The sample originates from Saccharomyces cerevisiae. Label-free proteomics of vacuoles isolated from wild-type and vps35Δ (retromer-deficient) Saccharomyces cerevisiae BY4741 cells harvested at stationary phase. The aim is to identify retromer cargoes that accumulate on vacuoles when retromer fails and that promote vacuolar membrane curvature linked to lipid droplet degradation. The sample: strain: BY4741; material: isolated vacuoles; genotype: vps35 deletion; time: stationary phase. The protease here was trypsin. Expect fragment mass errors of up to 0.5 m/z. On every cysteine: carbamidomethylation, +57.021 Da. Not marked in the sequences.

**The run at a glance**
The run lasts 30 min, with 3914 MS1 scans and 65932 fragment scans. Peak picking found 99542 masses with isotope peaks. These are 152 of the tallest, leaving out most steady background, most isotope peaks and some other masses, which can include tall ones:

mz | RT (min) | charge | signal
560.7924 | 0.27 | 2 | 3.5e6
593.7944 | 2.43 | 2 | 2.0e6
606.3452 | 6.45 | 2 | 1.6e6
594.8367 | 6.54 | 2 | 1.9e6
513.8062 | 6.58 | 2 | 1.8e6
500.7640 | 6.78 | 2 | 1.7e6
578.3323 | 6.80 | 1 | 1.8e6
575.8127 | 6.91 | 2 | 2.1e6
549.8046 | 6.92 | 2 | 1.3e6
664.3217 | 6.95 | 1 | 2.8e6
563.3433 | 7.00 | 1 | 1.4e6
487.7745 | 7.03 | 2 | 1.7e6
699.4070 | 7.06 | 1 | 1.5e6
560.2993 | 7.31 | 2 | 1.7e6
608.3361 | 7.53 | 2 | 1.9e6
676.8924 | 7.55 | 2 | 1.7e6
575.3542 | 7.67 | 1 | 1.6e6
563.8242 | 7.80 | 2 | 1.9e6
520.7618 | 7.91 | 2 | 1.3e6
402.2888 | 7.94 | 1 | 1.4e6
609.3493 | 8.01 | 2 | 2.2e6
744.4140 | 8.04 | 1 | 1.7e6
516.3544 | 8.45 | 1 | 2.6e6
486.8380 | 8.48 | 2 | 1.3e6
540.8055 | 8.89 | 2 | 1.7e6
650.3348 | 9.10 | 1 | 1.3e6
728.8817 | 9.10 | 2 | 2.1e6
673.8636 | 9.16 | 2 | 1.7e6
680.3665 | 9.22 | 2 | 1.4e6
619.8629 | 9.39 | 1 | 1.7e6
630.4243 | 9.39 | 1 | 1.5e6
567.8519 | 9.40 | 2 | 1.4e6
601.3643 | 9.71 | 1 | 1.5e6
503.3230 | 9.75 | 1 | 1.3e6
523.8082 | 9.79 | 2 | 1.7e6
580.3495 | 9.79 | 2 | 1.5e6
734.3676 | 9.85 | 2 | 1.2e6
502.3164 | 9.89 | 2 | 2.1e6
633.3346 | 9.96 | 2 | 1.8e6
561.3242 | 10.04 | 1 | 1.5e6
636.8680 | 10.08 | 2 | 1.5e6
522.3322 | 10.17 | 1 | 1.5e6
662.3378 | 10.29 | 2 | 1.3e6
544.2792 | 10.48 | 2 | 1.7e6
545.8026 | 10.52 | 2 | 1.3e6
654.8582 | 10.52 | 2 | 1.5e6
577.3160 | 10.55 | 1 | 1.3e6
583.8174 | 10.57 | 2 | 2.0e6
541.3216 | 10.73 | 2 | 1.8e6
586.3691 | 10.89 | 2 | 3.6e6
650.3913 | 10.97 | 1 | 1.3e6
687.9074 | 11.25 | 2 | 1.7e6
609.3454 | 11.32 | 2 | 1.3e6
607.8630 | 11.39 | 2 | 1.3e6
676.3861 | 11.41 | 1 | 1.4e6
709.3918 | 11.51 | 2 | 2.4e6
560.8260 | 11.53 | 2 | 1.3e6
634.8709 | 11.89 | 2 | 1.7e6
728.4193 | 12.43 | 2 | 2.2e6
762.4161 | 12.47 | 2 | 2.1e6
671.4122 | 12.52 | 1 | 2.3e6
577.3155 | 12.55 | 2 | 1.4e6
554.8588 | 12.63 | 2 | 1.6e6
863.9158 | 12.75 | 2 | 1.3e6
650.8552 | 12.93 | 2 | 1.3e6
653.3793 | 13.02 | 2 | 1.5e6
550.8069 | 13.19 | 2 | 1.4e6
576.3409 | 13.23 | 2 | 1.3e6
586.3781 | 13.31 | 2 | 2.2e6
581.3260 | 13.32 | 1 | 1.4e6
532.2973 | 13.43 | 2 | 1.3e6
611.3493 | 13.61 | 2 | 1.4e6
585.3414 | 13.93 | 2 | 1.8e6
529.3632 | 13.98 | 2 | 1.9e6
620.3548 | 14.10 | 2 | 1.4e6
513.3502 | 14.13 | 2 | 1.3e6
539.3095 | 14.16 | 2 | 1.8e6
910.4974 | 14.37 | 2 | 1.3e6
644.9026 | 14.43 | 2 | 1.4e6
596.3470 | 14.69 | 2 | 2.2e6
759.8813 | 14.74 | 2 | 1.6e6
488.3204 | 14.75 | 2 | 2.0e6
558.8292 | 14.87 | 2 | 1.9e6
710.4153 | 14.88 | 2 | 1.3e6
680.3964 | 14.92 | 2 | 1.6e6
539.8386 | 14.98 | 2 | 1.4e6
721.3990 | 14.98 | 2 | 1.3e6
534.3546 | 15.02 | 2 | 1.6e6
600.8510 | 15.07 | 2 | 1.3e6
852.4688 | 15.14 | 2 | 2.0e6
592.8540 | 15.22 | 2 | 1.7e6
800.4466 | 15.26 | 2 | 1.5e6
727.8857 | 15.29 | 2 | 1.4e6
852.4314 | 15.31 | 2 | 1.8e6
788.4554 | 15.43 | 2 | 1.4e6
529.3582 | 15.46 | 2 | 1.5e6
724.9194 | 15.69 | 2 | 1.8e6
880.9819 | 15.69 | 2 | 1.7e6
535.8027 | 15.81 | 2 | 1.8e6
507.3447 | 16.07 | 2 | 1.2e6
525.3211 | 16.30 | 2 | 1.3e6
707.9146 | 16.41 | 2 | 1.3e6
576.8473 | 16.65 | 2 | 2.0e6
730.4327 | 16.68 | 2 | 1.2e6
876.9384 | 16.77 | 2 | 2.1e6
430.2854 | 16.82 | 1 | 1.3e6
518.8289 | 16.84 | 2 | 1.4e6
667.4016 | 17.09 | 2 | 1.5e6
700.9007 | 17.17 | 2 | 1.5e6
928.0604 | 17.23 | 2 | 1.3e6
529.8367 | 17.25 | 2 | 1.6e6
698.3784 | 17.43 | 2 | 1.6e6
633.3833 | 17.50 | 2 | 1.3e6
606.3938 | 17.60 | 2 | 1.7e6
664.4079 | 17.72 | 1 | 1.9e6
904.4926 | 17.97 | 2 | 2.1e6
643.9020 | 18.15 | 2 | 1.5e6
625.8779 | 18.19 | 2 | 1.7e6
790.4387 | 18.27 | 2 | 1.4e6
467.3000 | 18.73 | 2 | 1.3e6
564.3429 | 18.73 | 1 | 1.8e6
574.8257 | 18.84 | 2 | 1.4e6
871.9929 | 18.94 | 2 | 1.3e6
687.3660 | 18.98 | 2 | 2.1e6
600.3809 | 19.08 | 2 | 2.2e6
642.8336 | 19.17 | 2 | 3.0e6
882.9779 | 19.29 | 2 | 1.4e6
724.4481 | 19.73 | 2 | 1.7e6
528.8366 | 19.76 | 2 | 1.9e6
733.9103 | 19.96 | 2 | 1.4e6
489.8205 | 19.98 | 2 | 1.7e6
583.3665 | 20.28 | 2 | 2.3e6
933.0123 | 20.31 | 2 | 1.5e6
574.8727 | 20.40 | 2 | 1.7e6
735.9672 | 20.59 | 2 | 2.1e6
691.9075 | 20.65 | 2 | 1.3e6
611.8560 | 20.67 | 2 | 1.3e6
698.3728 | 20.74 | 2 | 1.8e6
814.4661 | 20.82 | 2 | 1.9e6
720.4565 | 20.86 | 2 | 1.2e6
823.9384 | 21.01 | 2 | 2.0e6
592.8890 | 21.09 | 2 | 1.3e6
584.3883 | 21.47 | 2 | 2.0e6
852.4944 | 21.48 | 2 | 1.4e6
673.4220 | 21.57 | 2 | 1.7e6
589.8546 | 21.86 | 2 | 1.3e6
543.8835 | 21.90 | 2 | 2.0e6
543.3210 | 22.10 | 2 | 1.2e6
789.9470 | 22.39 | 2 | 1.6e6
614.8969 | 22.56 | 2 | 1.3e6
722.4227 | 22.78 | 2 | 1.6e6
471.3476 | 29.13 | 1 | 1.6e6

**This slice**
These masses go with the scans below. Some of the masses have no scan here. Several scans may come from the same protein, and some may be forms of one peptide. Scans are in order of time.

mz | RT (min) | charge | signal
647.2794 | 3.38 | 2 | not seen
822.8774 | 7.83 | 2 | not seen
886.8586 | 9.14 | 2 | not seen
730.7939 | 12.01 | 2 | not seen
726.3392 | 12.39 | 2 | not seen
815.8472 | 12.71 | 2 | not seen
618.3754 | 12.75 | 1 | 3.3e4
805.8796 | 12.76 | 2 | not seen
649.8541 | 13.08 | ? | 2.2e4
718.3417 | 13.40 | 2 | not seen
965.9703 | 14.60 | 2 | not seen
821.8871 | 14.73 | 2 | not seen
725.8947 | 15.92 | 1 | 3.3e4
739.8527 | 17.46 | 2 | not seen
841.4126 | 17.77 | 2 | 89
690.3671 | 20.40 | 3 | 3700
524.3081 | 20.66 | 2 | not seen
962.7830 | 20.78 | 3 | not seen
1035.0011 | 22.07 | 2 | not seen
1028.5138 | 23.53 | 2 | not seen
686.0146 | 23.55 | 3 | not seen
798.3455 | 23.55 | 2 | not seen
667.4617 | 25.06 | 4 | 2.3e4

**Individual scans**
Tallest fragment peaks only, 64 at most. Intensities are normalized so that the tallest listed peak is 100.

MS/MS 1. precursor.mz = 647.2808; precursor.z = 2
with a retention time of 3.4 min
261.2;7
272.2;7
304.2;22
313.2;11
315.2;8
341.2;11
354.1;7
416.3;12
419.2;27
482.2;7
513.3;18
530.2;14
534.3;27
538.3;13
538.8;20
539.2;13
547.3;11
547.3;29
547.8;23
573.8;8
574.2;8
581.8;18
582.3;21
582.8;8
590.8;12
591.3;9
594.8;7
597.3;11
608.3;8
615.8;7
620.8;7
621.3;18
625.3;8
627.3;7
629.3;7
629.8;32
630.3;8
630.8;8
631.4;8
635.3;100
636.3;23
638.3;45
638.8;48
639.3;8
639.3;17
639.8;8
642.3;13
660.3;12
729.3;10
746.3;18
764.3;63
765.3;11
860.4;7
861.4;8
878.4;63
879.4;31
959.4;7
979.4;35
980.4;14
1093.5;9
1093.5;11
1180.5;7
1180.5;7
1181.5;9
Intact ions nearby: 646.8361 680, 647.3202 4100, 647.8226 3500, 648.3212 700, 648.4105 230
Fragment ions:
- y2, 304.2
- y3, 419.2
- y4, 534.3
- y5, 635.3
- y6, 764.3
- y7, 878.4
- y8, 979.4
- y9, 1093.5
- y9 2+, 547.3
- y10, 1180.5
- y10 2+, 590.8
- b3, 315.2
- b4, 416.3
- b5, 530.2
- y6-H2O, 746.3
- y7-H2O, 860.4
- y7-NH3, 861.4
- b5-NH3, 513.3
- b6-NH3, 642.3
- p-H2O 2+, 638.3
- y5 M+1, 636.3
- y6 M+1, 765.3
- y7 M+1, 879.4
- y8 M+1, 980.4
Sequence: LSNTNETDDER
Assignment confidence: high, 99%
Protein: Vacuole morphology and inheritance protein 14 (VAC14, Q06708)

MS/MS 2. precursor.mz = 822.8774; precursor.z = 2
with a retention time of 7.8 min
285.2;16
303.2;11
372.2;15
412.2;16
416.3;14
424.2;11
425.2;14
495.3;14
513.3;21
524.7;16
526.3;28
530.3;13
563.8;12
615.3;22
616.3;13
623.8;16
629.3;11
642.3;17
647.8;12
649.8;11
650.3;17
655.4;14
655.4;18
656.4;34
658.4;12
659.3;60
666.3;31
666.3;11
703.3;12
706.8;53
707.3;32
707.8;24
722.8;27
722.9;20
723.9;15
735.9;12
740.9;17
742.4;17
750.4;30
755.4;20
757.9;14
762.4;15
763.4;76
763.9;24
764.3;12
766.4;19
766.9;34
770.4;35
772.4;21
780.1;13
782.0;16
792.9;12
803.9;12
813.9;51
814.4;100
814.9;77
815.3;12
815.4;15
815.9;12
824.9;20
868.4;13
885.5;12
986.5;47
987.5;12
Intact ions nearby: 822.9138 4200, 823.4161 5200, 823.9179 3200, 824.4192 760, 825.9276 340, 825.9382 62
Compared with scan 1, this peptide measures about 351.19 Da heavier. Recurring here: that scan's b4 and b5. Moved by the same mass, divided by the ion's charge: scan 1's y2 to 655.4 (y5 here), y3 to 770.4 (y6 here), y4 to 885.5 (y7 here), y5 to 986.5 (y8 here), y9 2+ to 722.8 (y12 2+ here).
Fragment ions:
- y4, 526.3
- y5, 655.4
- y6, 770.4
- y7, 885.5
- y8, 986.5
- y10 2+, 615.3
- y12 2+, 722.8
- y13 2+, 766.4
- b4, 416.3
- b5, 530.3
- b6, 659.3
- b12 2+, 706.8
- b13 2+, 763.4
- y7-NH3, 868.4
- b5-NH3, 513.3
- b6-NH3, 642.3
- b7-H2O, 742.4
- p-H2O 2+, 813.9
- y8 M+1, 987.5
Sequence: LSNTNETDDERHLT
Assignment confidence: high, 99%
Protein: Vacuole morphology and inheritance protein 14 (VAC14, Q06708)

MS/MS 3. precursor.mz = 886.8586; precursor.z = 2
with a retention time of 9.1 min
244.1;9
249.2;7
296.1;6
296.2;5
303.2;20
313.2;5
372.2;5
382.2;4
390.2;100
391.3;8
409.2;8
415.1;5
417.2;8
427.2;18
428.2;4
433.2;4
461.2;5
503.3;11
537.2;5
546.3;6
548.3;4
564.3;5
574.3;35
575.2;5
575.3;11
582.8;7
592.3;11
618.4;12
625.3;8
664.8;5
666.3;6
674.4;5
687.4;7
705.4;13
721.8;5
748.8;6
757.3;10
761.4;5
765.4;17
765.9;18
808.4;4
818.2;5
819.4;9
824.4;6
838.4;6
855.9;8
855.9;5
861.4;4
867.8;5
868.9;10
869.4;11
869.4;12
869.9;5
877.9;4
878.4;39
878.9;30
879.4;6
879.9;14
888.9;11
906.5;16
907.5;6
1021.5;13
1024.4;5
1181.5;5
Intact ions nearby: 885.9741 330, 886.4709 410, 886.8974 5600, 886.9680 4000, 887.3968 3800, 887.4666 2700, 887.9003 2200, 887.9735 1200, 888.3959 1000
Fragment ions:
- y2, 303.2
- y3, 390.2
- y4, 503.3
- y5, 618.4
- y6, 705.4
- y7, 819.4
- y8, 906.5
- y9, 1021.5
- y10, 1181.5
- y11 2+, 664.8
- y12 2+, 721.8
- y13 2+, 765.4
- b2, 244.1
- b5, 592.3
- y3-H2O, 372.2
- y6-H2O, 687.4
- b3-H2O, 313.2
- b4-H2O, 427.2
- b5-H2O, 574.3
- a4, 417.2
- a5, 564.3
- p-H2O 2+, 877.9
- y3 M+1, 391.3
- y8 M+1, 907.5
Sequence: ENSNFCDSNSDISQR
Assignment confidence: high, 99%
Protein: Vacuole morphology and inheritance protein 14 (VAC14, Q06708)

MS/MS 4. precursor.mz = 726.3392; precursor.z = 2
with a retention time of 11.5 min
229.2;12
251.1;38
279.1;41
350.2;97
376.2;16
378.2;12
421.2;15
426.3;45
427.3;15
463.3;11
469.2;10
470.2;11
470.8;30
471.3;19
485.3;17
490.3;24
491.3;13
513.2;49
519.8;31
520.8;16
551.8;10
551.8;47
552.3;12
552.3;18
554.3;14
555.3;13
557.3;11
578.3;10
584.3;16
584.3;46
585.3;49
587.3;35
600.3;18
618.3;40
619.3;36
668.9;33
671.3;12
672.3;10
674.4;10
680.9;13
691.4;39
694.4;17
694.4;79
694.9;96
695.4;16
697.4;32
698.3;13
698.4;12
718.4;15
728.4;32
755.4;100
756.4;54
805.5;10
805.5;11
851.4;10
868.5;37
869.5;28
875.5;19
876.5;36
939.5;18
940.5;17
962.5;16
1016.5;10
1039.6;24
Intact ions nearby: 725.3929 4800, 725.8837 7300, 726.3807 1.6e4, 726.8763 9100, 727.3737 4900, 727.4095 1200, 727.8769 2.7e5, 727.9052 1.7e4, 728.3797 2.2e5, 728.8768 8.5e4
Fragment ions:
- y4, 490.3
- y5, 618.3
- y6, 755.4
- y6 2+, 378.2
- y7, 868.5
- y8, 939.5
- y8 2+, 470.2
- y9 2+, 551.8
- y10 2+, 587.3
- y11 2+, 668.9
- b2, 279.1
- b3, 350.2
- b4, 513.2
- b5, 584.3
- b6, 697.4
- b8, 962.5
- y2-NH3, 229.2
- y3-NH3, 376.2
- y5-H2O, 600.3
- y7-NH3, 851.4
- a2, 251.1
- a4, 485.3
- b6 M+1, 698.3
- y6 M+1, 756.4
Sequence: DYAYALHQPM[Oxidation]AR
Assignment confidence: high, 99%
Protein: Vacuole morphology and inheritance protein 14 (VAC14, Q06708)

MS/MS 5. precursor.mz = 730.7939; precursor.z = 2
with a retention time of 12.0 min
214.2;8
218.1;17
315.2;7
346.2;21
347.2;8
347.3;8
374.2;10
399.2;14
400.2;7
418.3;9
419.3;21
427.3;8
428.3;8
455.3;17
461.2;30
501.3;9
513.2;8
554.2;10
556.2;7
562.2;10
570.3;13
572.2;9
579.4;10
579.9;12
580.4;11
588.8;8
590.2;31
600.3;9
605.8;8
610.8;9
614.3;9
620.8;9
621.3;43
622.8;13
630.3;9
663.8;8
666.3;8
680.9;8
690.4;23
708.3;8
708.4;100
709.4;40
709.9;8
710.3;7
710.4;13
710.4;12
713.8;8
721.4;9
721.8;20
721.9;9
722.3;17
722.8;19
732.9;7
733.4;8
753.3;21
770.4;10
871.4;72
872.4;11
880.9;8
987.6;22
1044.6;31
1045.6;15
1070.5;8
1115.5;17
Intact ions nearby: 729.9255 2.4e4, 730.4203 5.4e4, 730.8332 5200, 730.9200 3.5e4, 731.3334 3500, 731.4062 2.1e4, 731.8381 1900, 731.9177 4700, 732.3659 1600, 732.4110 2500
Fragment ions:
- y3, 419.3
- y5, 621.3
- y6, 708.4
- y7, 871.4
- y9, 1115.5
- y10 2+, 622.8
- b3, 346.2
- b4, 461.2
- b5, 590.2
- b6, 753.3
- y6-H2O, 690.4
- b5-H2O, 572.2
- a5, 562.2
- p-H2O 2+, 721.8
- y6 M+1, 709.4
- y7 M+1, 872.4
Sequence: SEEDEYSSDMIR
Assignment confidence: high, 99%
Protein: Vacuole morphology and inheritance protein 14 (VAC14, Q06708)

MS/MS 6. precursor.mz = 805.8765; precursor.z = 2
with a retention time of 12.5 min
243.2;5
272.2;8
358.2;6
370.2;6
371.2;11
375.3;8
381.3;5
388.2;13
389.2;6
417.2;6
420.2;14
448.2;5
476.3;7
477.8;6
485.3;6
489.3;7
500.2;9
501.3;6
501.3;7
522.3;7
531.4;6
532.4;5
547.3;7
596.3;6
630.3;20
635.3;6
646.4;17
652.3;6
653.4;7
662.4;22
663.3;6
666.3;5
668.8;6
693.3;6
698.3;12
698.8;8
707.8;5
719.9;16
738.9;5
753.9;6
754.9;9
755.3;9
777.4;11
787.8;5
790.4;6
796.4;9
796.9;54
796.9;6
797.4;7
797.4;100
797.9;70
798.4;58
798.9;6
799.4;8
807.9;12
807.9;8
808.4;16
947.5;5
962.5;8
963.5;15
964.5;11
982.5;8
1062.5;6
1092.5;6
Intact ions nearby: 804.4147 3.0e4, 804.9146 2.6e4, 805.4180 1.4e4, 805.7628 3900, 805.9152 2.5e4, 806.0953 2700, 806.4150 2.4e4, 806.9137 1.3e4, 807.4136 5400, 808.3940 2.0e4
Fragment ions:
- y3, 375.3
- y4, 531.4
- y5, 646.4
- b3, 388.2
- b5, 630.3
- y3-NH3, 358.2
- y8-H2O, 963.5
- y9-H2O, 1092.5
- b2-NH3, 272.2
- b3-H2O, 370.2
- b3-NH3, 371.2
- b8-H2O, 947.5
- b9-H2O, 1062.5
- p-H2O 2+, 796.9
- y8-H2O M+1, 964.5
Sequence: QCVLEGDYDRIDK
Assignment confidence: high, 99%
Protein: Vacuole morphology and inheritance protein 14 (VAC14, Q06708)

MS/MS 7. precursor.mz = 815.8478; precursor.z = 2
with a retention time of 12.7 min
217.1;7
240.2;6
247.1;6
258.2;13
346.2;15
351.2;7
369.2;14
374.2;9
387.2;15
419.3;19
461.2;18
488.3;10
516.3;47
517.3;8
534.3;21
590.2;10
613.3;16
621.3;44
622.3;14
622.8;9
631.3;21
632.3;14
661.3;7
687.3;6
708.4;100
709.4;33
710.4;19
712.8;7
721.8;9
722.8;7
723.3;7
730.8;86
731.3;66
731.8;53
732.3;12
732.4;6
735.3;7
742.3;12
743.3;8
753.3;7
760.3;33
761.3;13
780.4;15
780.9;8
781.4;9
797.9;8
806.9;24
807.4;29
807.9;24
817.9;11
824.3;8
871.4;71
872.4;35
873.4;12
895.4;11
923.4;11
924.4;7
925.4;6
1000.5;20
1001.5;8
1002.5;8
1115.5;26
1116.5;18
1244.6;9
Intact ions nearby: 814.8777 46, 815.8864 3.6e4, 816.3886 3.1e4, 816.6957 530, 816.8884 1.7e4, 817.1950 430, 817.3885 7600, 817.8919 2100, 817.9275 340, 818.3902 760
Compared with scan 5, this peptide measures about 170.11 Da heavier. The peaks in common include scan 5's y3, y5, y6, y7, y9 and y10 2+. Shifted by that mass: scan 5's b3 to 516.3 (b5 here), b4 to 631.3 (b6 here), b5 to 760.3 (b7 here), b6 to 923.4 (b8 here).
Fragment ions:
- y3, 419.3
- y4, 534.3
- y5, 621.3
- y6, 708.4
- y7, 871.4
- y8, 1000.5
- y9, 1115.5
- y10, 1244.6
- y10 2+, 622.8
- y11 2+, 687.3
- y12 2+, 730.8
- y13 2+, 780.4
- b3, 258.2
- b4, 387.2
- b5, 516.3
- b6, 631.3
- b7, 760.3
- b8, 923.4
- b3-H2O, 240.2
- b4-H2O, 369.2
- b6-H2O, 613.3
- b7-H2O, 742.3
- a5, 488.3
- a8, 895.4
- p-H2O 2+, 806.9
- y5 M+1, 622.3
- y6 M+1, 709.4
- b7 M+1, 761.3
- y7 M+1, 872.4
- b8 M+1, 924.4
- y8 M+1, 1001.5
- y9 M+1, 1116.5
Sequence: AVSEEDEYSSDMIR
Assignment confidence: high, 99%
Protein: Vacuole morphology and inheritance protein 14 (VAC14, Q06708)

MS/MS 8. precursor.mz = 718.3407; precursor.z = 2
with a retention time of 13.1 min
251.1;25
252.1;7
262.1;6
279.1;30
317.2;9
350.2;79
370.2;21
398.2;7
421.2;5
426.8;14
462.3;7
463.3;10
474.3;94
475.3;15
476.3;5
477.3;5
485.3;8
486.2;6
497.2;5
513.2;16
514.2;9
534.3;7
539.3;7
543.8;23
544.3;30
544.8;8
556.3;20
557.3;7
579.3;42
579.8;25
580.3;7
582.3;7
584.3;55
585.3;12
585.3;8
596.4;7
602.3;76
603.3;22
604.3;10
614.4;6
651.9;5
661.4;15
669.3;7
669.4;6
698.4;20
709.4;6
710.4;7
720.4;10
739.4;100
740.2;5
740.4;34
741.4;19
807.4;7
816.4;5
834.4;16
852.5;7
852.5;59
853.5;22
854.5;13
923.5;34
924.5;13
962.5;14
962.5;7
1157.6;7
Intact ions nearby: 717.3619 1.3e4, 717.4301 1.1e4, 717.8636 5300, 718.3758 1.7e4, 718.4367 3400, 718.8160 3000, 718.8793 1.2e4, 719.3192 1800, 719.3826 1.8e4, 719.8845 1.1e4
Relative to scan 4, the neutral mass is about 16.00 Da lighter. The peaks in common include scan 4's b2, b3, b4, b5 and b8. Moved by the same mass, divided by the ion's charge: scan 4's y4 to 474.3, y5 to 602.3, y6 to 739.4, y6 2+ to 370.2, y7 to 852.5.
Fragment ions:
- y4, 474.3
- y5, 602.3
- y6, 739.4
- y6 2+, 370.2
- y7, 852.5
- y7 2+, 426.8
- y8, 923.5
- y8 2+, 462.3
- y9 2+, 543.8
- y10, 1157.6
- y10 2+, 579.3
- b2, 279.1
- b3, 350.2
- b4, 513.2
- b5, 584.3
- b7, 834.4
- b8, 962.5
- b2-NH3, 262.1
- b7-H2O, 816.4
- a2, 251.1
- a4, 485.3
- a5, 556.3
- a6, 669.3
- p-H2O 2+, 709.4
- y4 M+1, 475.3
- y5 M+1, 603.3
- y6 M+1, 740.2
- y7 M+1, 853.5
- y8 M+1, 924.5
Sequence: DYAYALHQPMAR
Assignment confidence: high, 99%
Protein: Vacuole morphology and inheritance protein 14 (VAC14, Q06708)

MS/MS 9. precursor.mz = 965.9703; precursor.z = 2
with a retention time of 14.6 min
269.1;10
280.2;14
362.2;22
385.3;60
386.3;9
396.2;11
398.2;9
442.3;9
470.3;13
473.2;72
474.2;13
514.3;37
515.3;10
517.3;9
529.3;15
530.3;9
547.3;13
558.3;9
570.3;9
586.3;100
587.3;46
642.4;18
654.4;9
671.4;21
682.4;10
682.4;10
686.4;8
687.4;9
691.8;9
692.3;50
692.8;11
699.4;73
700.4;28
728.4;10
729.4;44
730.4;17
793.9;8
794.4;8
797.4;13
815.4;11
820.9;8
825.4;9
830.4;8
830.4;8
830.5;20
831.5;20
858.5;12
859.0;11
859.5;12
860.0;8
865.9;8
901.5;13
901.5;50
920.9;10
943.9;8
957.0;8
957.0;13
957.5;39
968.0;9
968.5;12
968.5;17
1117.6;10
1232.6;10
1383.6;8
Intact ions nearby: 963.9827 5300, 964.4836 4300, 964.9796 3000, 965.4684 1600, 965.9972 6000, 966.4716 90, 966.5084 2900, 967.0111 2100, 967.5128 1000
Fragment ions:
- y3, 385.3
- y4, 514.3
- y5, 642.4
- y6, 729.4
- y7, 830.5
- y8, 901.5
- y10, 1117.6
- y11, 1232.6
- y14 2+, 793.9
- y15 2+, 858.5
- b4, 473.2
- b5, 586.3
- b6, 699.4
- b6-NH3, 682.4
- b7-NH3, 797.4
- a5, 558.3
- a6, 671.4
- p-H2O 2+, 957.0
- y3 M+1, 386.3
- b4 M+1, 474.2
- y4 M+1, 515.3
- b5 M+1, 587.3
- b6 M+1, 700.4
- y6 M+1, 730.4
Sequence: SQEQLLDSEATSQEPLR
Assignment confidence: high, 99%
Protein: Vacuole morphology and inheritance protein 14 (VAC14, Q06708)

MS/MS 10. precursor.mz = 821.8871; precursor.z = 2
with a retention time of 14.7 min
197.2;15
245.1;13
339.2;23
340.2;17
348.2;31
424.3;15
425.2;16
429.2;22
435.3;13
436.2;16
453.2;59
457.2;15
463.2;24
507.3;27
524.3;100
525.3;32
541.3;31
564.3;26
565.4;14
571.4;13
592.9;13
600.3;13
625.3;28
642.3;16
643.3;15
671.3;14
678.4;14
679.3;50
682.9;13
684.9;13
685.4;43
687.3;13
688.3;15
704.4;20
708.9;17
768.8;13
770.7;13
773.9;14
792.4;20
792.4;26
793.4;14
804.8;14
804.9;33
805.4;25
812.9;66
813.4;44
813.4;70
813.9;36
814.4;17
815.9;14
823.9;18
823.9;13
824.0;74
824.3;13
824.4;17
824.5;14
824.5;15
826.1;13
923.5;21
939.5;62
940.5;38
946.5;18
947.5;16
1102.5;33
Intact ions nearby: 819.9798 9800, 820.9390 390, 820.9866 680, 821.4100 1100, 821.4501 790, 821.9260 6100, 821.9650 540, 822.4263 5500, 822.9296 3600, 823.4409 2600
Fragment ions:
- y3, 348.2
- y4, 435.3
- y5, 564.3
- y6, 679.3
- y7, 792.4
- y8, 939.5
- y9, 1102.5
- b5, 541.3
- b6, 704.4
- b3-NH3, 339.2
- b4-NH3, 453.2
- b5-NH3, 524.3
- b6-NH3, 687.3
- b8-H2O, 946.5
- p-H2O 2+, 812.9
- b5-NH3 M+1, 525.3
- y7 M+1, 793.4
- y8 M+1, 940.5
Sequence: QLNNAYFIDESSNK
Assignment confidence: high, 99%
Protein: Peroxisomal biogenesis factor 8 (PEX8, P53248)

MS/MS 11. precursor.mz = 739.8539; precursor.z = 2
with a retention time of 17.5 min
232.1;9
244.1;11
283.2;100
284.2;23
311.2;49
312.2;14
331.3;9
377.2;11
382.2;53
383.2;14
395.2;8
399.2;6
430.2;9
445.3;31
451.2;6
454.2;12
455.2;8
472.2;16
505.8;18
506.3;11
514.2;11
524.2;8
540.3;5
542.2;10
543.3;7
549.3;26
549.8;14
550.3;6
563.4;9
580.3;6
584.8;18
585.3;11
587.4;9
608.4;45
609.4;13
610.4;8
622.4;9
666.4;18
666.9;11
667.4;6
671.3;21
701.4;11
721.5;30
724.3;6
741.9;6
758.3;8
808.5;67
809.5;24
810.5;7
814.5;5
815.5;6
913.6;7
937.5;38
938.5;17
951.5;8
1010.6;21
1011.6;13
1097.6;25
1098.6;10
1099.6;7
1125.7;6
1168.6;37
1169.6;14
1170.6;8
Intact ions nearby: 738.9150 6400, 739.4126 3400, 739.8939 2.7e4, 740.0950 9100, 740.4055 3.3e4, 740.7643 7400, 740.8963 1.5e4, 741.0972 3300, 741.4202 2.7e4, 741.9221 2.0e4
Fragment ions:
- y3, 331.3
- y4, 445.3
- y5, 608.4
- y6, 721.5
- y7, 808.5
- y8, 937.5
- y9, 1097.6
- y9 2+, 549.3
- y10, 1168.6
- y10 2+, 584.8
- y11 2+, 666.4
- b2, 311.2
- b3, 382.2
- b4, 542.2
- b5, 671.3
- b6, 758.3
- y9-H2O 2+, 540.3
- b4-H2O, 524.2
- a2, 283.2
- a4, 514.2
- b3 M+1, 383.2
- y5 M+1, 609.4
- y7 M+1, 809.5
- y8 M+1, 938.5
- y9 M+1, 1098.6
- y10 M+1, 1169.6
Sequence: FYACESLYNIAK
Assignment confidence: high, 99%
Protein: Vacuole morphology and inheritance protein 14 (VAC14, Q06708)

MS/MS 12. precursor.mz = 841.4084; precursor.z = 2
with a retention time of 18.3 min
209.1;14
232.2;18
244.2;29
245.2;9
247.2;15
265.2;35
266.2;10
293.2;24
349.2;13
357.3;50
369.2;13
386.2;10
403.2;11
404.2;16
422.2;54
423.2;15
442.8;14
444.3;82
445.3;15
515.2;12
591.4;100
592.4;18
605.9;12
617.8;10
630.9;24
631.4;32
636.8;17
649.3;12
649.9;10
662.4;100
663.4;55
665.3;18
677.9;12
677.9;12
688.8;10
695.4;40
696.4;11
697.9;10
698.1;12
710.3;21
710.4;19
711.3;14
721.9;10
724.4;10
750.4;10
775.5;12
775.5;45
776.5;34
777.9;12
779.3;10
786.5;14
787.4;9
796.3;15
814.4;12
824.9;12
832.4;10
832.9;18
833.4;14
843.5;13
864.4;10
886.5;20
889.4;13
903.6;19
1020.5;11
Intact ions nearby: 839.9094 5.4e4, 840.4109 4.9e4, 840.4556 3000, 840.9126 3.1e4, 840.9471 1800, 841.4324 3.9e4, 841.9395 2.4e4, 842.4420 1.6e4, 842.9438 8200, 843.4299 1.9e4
Fragment ions:
- y2, 244.2
- y3, 357.3
- y4, 444.3
- y5, 591.4
- y6, 662.4
- y7, 775.5
- y8, 903.6
- y11 2+, 630.9
- y12 2+, 695.4
- b2, 293.2
- b3, 422.2
- b5, 665.3
- b6, 779.3
- b8, 1020.5
- y8-NH3, 886.5
- b3-H2O, 404.2
- b7-H2O, 889.4
- a2, 265.2
- p-H2O 2+, 832.4
- b3 M+1, 423.2
- y4 M+1, 445.3
- y5 M+1, 592.4
- y6 M+1, 663.4
Sequence: EYEQDNQLAFSLPK
Assignment confidence: high, 99%
Protein: Vacuole morphology and inheritance protein 14 (VAC14, Q06708)

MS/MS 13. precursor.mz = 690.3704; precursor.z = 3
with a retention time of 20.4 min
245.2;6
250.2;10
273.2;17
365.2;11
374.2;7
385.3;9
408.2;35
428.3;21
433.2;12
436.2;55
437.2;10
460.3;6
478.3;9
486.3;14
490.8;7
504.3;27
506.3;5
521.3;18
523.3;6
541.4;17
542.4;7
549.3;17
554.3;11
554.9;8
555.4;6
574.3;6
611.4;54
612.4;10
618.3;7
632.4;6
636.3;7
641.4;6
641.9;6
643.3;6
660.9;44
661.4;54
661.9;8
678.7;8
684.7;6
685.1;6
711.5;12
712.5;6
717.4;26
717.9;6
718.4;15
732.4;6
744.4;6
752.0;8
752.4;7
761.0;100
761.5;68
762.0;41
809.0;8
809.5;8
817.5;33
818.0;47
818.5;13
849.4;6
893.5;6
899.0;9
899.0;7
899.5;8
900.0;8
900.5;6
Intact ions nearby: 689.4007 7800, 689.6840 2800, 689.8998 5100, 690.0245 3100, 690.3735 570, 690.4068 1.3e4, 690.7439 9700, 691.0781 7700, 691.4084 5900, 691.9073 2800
Fragment ions:
- y4, 428.3
- y5, 541.4
- y7, 711.5
- y11 2+, 554.3
- y13 2+, 660.9
- y14 2+, 717.4
- y15 2+, 761.0
- y16 2+, 817.5
- y17 2+, 899.0
- b3, 273.2
- b4, 436.2
- b5, 549.3
- b6, 636.3
- y15-H2O 2+, 752.0
- b6-H2O, 618.3
- b7-NH3, 732.4
- a3, 245.2
- a5, 521.3
- y12 3+ or a4, 408.2
- y12 2+ or b12 2+, 611.4
- b4 M+1, 437.2
- y5 M+1, 542.4
- y7 M+1, 712.5
Sequence: ASNYISIVNN[Deamidated]GSHGLLPAIK
Assignment confidence: medium, 80%
Other candidates: ASNYISIVN[Deamidated]NGSHGLLPAIK (very low, 5%)
Same sequence; the site is what is uncertain.
Protein: Vacuole morphology and inheritance protein 14 (VAC14, Q06708)

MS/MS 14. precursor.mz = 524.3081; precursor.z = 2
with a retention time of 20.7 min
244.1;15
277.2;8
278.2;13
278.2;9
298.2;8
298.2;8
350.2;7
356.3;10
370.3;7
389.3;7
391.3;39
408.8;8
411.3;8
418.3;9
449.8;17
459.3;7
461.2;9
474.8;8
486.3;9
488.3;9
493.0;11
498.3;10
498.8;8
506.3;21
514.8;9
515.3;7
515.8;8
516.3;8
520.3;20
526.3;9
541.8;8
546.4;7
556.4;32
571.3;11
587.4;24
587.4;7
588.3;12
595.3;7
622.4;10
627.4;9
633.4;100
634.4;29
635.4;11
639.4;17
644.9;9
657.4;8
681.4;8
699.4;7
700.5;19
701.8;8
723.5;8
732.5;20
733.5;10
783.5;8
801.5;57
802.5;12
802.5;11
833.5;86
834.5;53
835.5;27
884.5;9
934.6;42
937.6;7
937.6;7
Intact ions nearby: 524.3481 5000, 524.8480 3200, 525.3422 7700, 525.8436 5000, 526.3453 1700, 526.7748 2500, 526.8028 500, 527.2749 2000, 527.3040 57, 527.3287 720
Fragment ions:
- y2, 278.2
- y3, 391.3
- y4, 520.3
- y5, 633.4
- y6, 732.5
- y7, 833.5
- y8, 934.6
- b6, 657.4
- b3-H2O, 298.2
- b6-H2O, 639.4
- p-H2O 2+, 515.3
- y5 M+1, 634.4
- y6 M+1, 733.5
- y7 M+1, 834.5
Sequence: ITTVLELMK
Assignment confidence: high, 99%
Protein: Peroxisomal biogenesis factor 8 (PEX8, P53248)

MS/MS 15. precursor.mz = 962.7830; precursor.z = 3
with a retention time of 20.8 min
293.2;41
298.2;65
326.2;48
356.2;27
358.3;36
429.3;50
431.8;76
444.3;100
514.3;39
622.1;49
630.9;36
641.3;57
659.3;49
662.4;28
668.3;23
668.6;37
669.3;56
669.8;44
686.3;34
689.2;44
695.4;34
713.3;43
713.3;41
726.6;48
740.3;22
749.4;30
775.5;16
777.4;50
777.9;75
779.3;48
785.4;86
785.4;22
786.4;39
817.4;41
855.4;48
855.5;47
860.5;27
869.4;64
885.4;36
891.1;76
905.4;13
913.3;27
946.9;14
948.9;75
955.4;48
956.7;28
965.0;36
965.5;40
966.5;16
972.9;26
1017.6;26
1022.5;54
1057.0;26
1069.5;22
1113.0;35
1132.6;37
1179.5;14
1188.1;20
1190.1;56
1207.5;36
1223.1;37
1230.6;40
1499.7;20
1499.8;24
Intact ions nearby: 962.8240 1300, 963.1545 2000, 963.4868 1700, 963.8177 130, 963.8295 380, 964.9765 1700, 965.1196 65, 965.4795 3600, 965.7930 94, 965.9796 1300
Compared with scan 12, the neutral mass is about 1204.52 Da heavier. Recurring here: that scan's y4, y6, y7 and y12 2+.
Fragment ions:
- y4, 444.3
- y6, 662.4
- y7, 775.5
- y9, 1017.6
- y10, 1132.6
- y12 2+, 695.4
- y21 2+, 1230.6
- b5, 514.3
- b7, 686.3
- b8, 785.4
- b13 2+, 749.4
- b19 2+, 1113.0
- b13-H2O 2+, 740.3
- p-H2O 3+, 956.7
Sequence: TDPISGDVYQEEYEQDNQLAFSLPK
Assignment confidence: high, 99%
Protein: Vacuole morphology and inheritance protein 14 (VAC14, Q06708)

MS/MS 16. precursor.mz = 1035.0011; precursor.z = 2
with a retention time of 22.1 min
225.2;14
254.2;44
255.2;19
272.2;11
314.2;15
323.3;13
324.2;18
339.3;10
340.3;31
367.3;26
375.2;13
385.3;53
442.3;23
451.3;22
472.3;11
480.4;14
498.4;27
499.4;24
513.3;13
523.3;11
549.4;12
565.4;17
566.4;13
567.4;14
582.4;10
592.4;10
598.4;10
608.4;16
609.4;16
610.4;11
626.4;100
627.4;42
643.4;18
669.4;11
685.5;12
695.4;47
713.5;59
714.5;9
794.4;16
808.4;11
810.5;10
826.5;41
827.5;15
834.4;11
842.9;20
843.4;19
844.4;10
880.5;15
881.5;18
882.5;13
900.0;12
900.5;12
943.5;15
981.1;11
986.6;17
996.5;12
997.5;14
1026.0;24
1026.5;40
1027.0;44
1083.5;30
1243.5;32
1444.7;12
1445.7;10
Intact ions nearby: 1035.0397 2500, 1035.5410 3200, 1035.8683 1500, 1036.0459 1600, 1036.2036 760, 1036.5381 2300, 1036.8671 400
Fragment ions:
- y3, 451.3
- y4, 565.4
- y6, 794.4
- y7, 881.5
- y8, 996.5
- y9, 1083.5
- y10, 1243.5
- y14 2+, 842.9
- b3, 272.2
- b4, 385.3
- b5, 498.4
- b6, 626.4
- b7, 713.5
- b8, 826.5
- b9, 986.6
- b3-H2O, 254.2
- b4-H2O, 367.3
- b5-H2O, 480.4
- b6-H2O, 608.4
- b7-H2O, 695.4
- a6, 598.4
- a7, 685.5
- p-H2O 2+, 1026.0
- b6 M+1, 627.4
- b7 M+1, 714.5
- b8 M+1, 827.5
- y7 M+1, 882.5
Sequence: ALSLLQSLCSDSNDNYLR
Assignment confidence: high, 99%
Protein: Vacuole morphology and inheritance protein 14 (VAC14, Q06708)

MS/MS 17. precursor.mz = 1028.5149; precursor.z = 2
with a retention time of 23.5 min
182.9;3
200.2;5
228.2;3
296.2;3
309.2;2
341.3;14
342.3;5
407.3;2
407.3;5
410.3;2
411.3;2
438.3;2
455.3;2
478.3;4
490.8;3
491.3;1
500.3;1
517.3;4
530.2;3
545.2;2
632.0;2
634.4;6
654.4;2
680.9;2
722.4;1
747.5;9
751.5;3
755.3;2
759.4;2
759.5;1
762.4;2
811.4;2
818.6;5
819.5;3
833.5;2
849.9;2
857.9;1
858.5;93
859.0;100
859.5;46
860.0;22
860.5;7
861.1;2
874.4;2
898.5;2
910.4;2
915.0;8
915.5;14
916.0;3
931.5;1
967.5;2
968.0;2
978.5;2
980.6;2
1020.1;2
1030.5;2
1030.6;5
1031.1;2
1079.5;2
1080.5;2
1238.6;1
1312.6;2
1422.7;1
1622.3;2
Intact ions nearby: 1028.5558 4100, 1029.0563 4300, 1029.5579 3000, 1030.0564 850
Fragment ions:
- y6, 759.4
- y7, 874.4
- y8, 931.5
- y15 2+, 858.5
- y16 2+, 915.0
- b2, 228.2
- b3, 341.3
- b4, 438.3
- b6, 634.4
- b7, 747.5
- b8, 818.6
- a2, 200.2
- b8 M+1, 819.5
Sequence: NILPPVLACFGDQNDQVR
Assignment confidence: high, 99%
Protein: Vacuole morphology and inheritance protein 14 (VAC14, Q06708)

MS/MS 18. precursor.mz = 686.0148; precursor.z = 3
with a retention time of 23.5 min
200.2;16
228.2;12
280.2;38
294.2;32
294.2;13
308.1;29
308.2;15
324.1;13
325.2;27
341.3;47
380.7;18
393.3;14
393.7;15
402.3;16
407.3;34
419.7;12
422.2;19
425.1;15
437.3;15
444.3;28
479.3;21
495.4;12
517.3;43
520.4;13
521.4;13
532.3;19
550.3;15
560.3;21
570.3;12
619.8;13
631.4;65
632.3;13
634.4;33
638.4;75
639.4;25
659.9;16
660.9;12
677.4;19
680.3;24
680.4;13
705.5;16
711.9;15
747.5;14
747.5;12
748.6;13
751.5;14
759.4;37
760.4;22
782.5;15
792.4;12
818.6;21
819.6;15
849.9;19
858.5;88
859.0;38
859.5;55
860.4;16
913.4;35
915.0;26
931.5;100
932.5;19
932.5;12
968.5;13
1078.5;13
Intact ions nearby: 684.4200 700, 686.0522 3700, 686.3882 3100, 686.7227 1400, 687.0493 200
Same neutral mass as scan 17, in a different charge state and at about the same time. Recurring here: that scan's b3, b6, b7, b8, y6, y8, y15 2+ and y16 2+.
Fragment ions:
- y3, 402.3
- y4, 517.3
- y5, 631.4
- y6, 759.4
- y8, 931.5
- y9, 1078.5
- y10 2+, 619.8
- y12 2+, 711.9
- y15 2+, 858.5
- y16 2+, 915.0
- b2, 228.2
- b3, 341.3
- b6, 634.4
- b7, 747.5
- b8, 818.6
- y8-H2O, 913.4
- a2, 200.2
- p-H2O 3+, 680.3
- y5 M+1, 632.3
- y6 M+1, 760.4
- b8 M+1, 819.6
- y8 M+1, 932.5
Sequence: NILPPVLACFGDQNDQVR
Assignment confidence: high, 99%
Protein: Vacuole morphology and inheritance protein 14 (VAC14, Q06708)

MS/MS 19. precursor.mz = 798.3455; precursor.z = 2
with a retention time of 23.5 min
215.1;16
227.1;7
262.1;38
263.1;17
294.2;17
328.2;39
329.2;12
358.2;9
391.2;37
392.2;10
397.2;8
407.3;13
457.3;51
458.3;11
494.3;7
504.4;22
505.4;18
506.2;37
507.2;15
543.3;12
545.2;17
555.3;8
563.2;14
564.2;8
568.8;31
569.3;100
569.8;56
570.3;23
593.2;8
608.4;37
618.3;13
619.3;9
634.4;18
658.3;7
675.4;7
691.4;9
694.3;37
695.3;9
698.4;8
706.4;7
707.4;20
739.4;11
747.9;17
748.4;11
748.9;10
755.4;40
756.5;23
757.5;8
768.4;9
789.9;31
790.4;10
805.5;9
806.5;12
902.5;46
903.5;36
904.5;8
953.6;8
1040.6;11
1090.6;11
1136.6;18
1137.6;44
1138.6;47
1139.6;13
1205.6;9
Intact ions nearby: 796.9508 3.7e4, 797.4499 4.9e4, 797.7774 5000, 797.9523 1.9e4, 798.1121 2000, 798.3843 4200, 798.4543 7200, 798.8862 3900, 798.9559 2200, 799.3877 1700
Fragment ions:
- y2, 294.2
- y3, 407.3
- y4, 494.3
- y5, 608.4
- y6, 755.4
- y7, 902.5
- y9, 1090.6
- y10, 1205.6
- y12 2+, 747.9
- b2, 262.1
- b3, 391.2
- b4, 506.2
- b5, 563.2
- b6, 694.3
- b5-H2O, 545.2
- b3 M+1, 392.2
- b4 M+1, 507.2
- b6 M+1, 695.3
- y6 M+1, 756.5
Sequence: TCEDGMFFNSLFK
Assignment confidence: high, 99%
Protein: Vacuole morphology and inheritance protein 14 (VAC14, Q06708)

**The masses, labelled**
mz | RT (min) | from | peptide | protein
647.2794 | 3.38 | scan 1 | LSNTNETDDER | VAC14
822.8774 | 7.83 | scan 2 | LSNTNETDDERHLT | VAC14
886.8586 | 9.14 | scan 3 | ENSNFCDSNSDISQR | VAC14
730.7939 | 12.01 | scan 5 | SEEDEYSSDMIR | VAC14
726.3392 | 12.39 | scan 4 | DYAYALHQPM[Oxidation]AR | VAC14
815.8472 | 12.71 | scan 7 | AVSEEDEYSSDMIR | VAC14
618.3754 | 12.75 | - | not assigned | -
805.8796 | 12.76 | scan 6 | QCVLEGDYDRIDK | VAC14
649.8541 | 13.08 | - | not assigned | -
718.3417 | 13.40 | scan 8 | DYAYALHQPMAR | VAC14
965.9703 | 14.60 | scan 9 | SQEQLLDSEATSQEPLR | VAC14
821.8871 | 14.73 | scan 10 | QLNNAYFIDESSNK | PEX8
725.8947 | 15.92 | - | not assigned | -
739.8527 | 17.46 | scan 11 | FYACESLYNIAK | VAC14
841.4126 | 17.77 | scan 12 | EYEQDNQLAFSLPK | VAC14
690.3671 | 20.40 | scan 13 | ASNYISIVNN[Deamidated]GSHGLLPAIK (site uncertain) | VAC14
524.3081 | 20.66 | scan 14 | ITTVLELMK | PEX8
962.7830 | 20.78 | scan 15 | TDPISGDVYQEEYEQDNQLAFSLPK | VAC14
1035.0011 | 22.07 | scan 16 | ALSLLQSLCSDSNDNYLR | VAC14
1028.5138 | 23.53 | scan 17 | NILPPVLACFGDQNDQVR | VAC14
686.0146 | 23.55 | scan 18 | NILPPVLACFGDQNDQVR | VAC14
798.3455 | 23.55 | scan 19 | TCEDGMFFNSLFK | VAC14
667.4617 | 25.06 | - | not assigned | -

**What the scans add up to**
- Scans 1, 2, 3, 4, 5, 6, 7, 8, 9, 11, 12, 13, 15, 16, 17, 18 and 19: 15 peptides of Vacuole morphology and inheritance protein 14 (VAC14, Q06708). These scans cover residues 30-42, 50-61, 86-115, 162-206, 345-375, 541-558, 638-650, 765-779 and 797-810 of its 880 residues.
- Scans 10 and 14: 2 peptides of Peroxisomal biogenesis factor 8 (PEX8, P53248). These scans cover residues 126-139 and 358-366 of its 589 residues.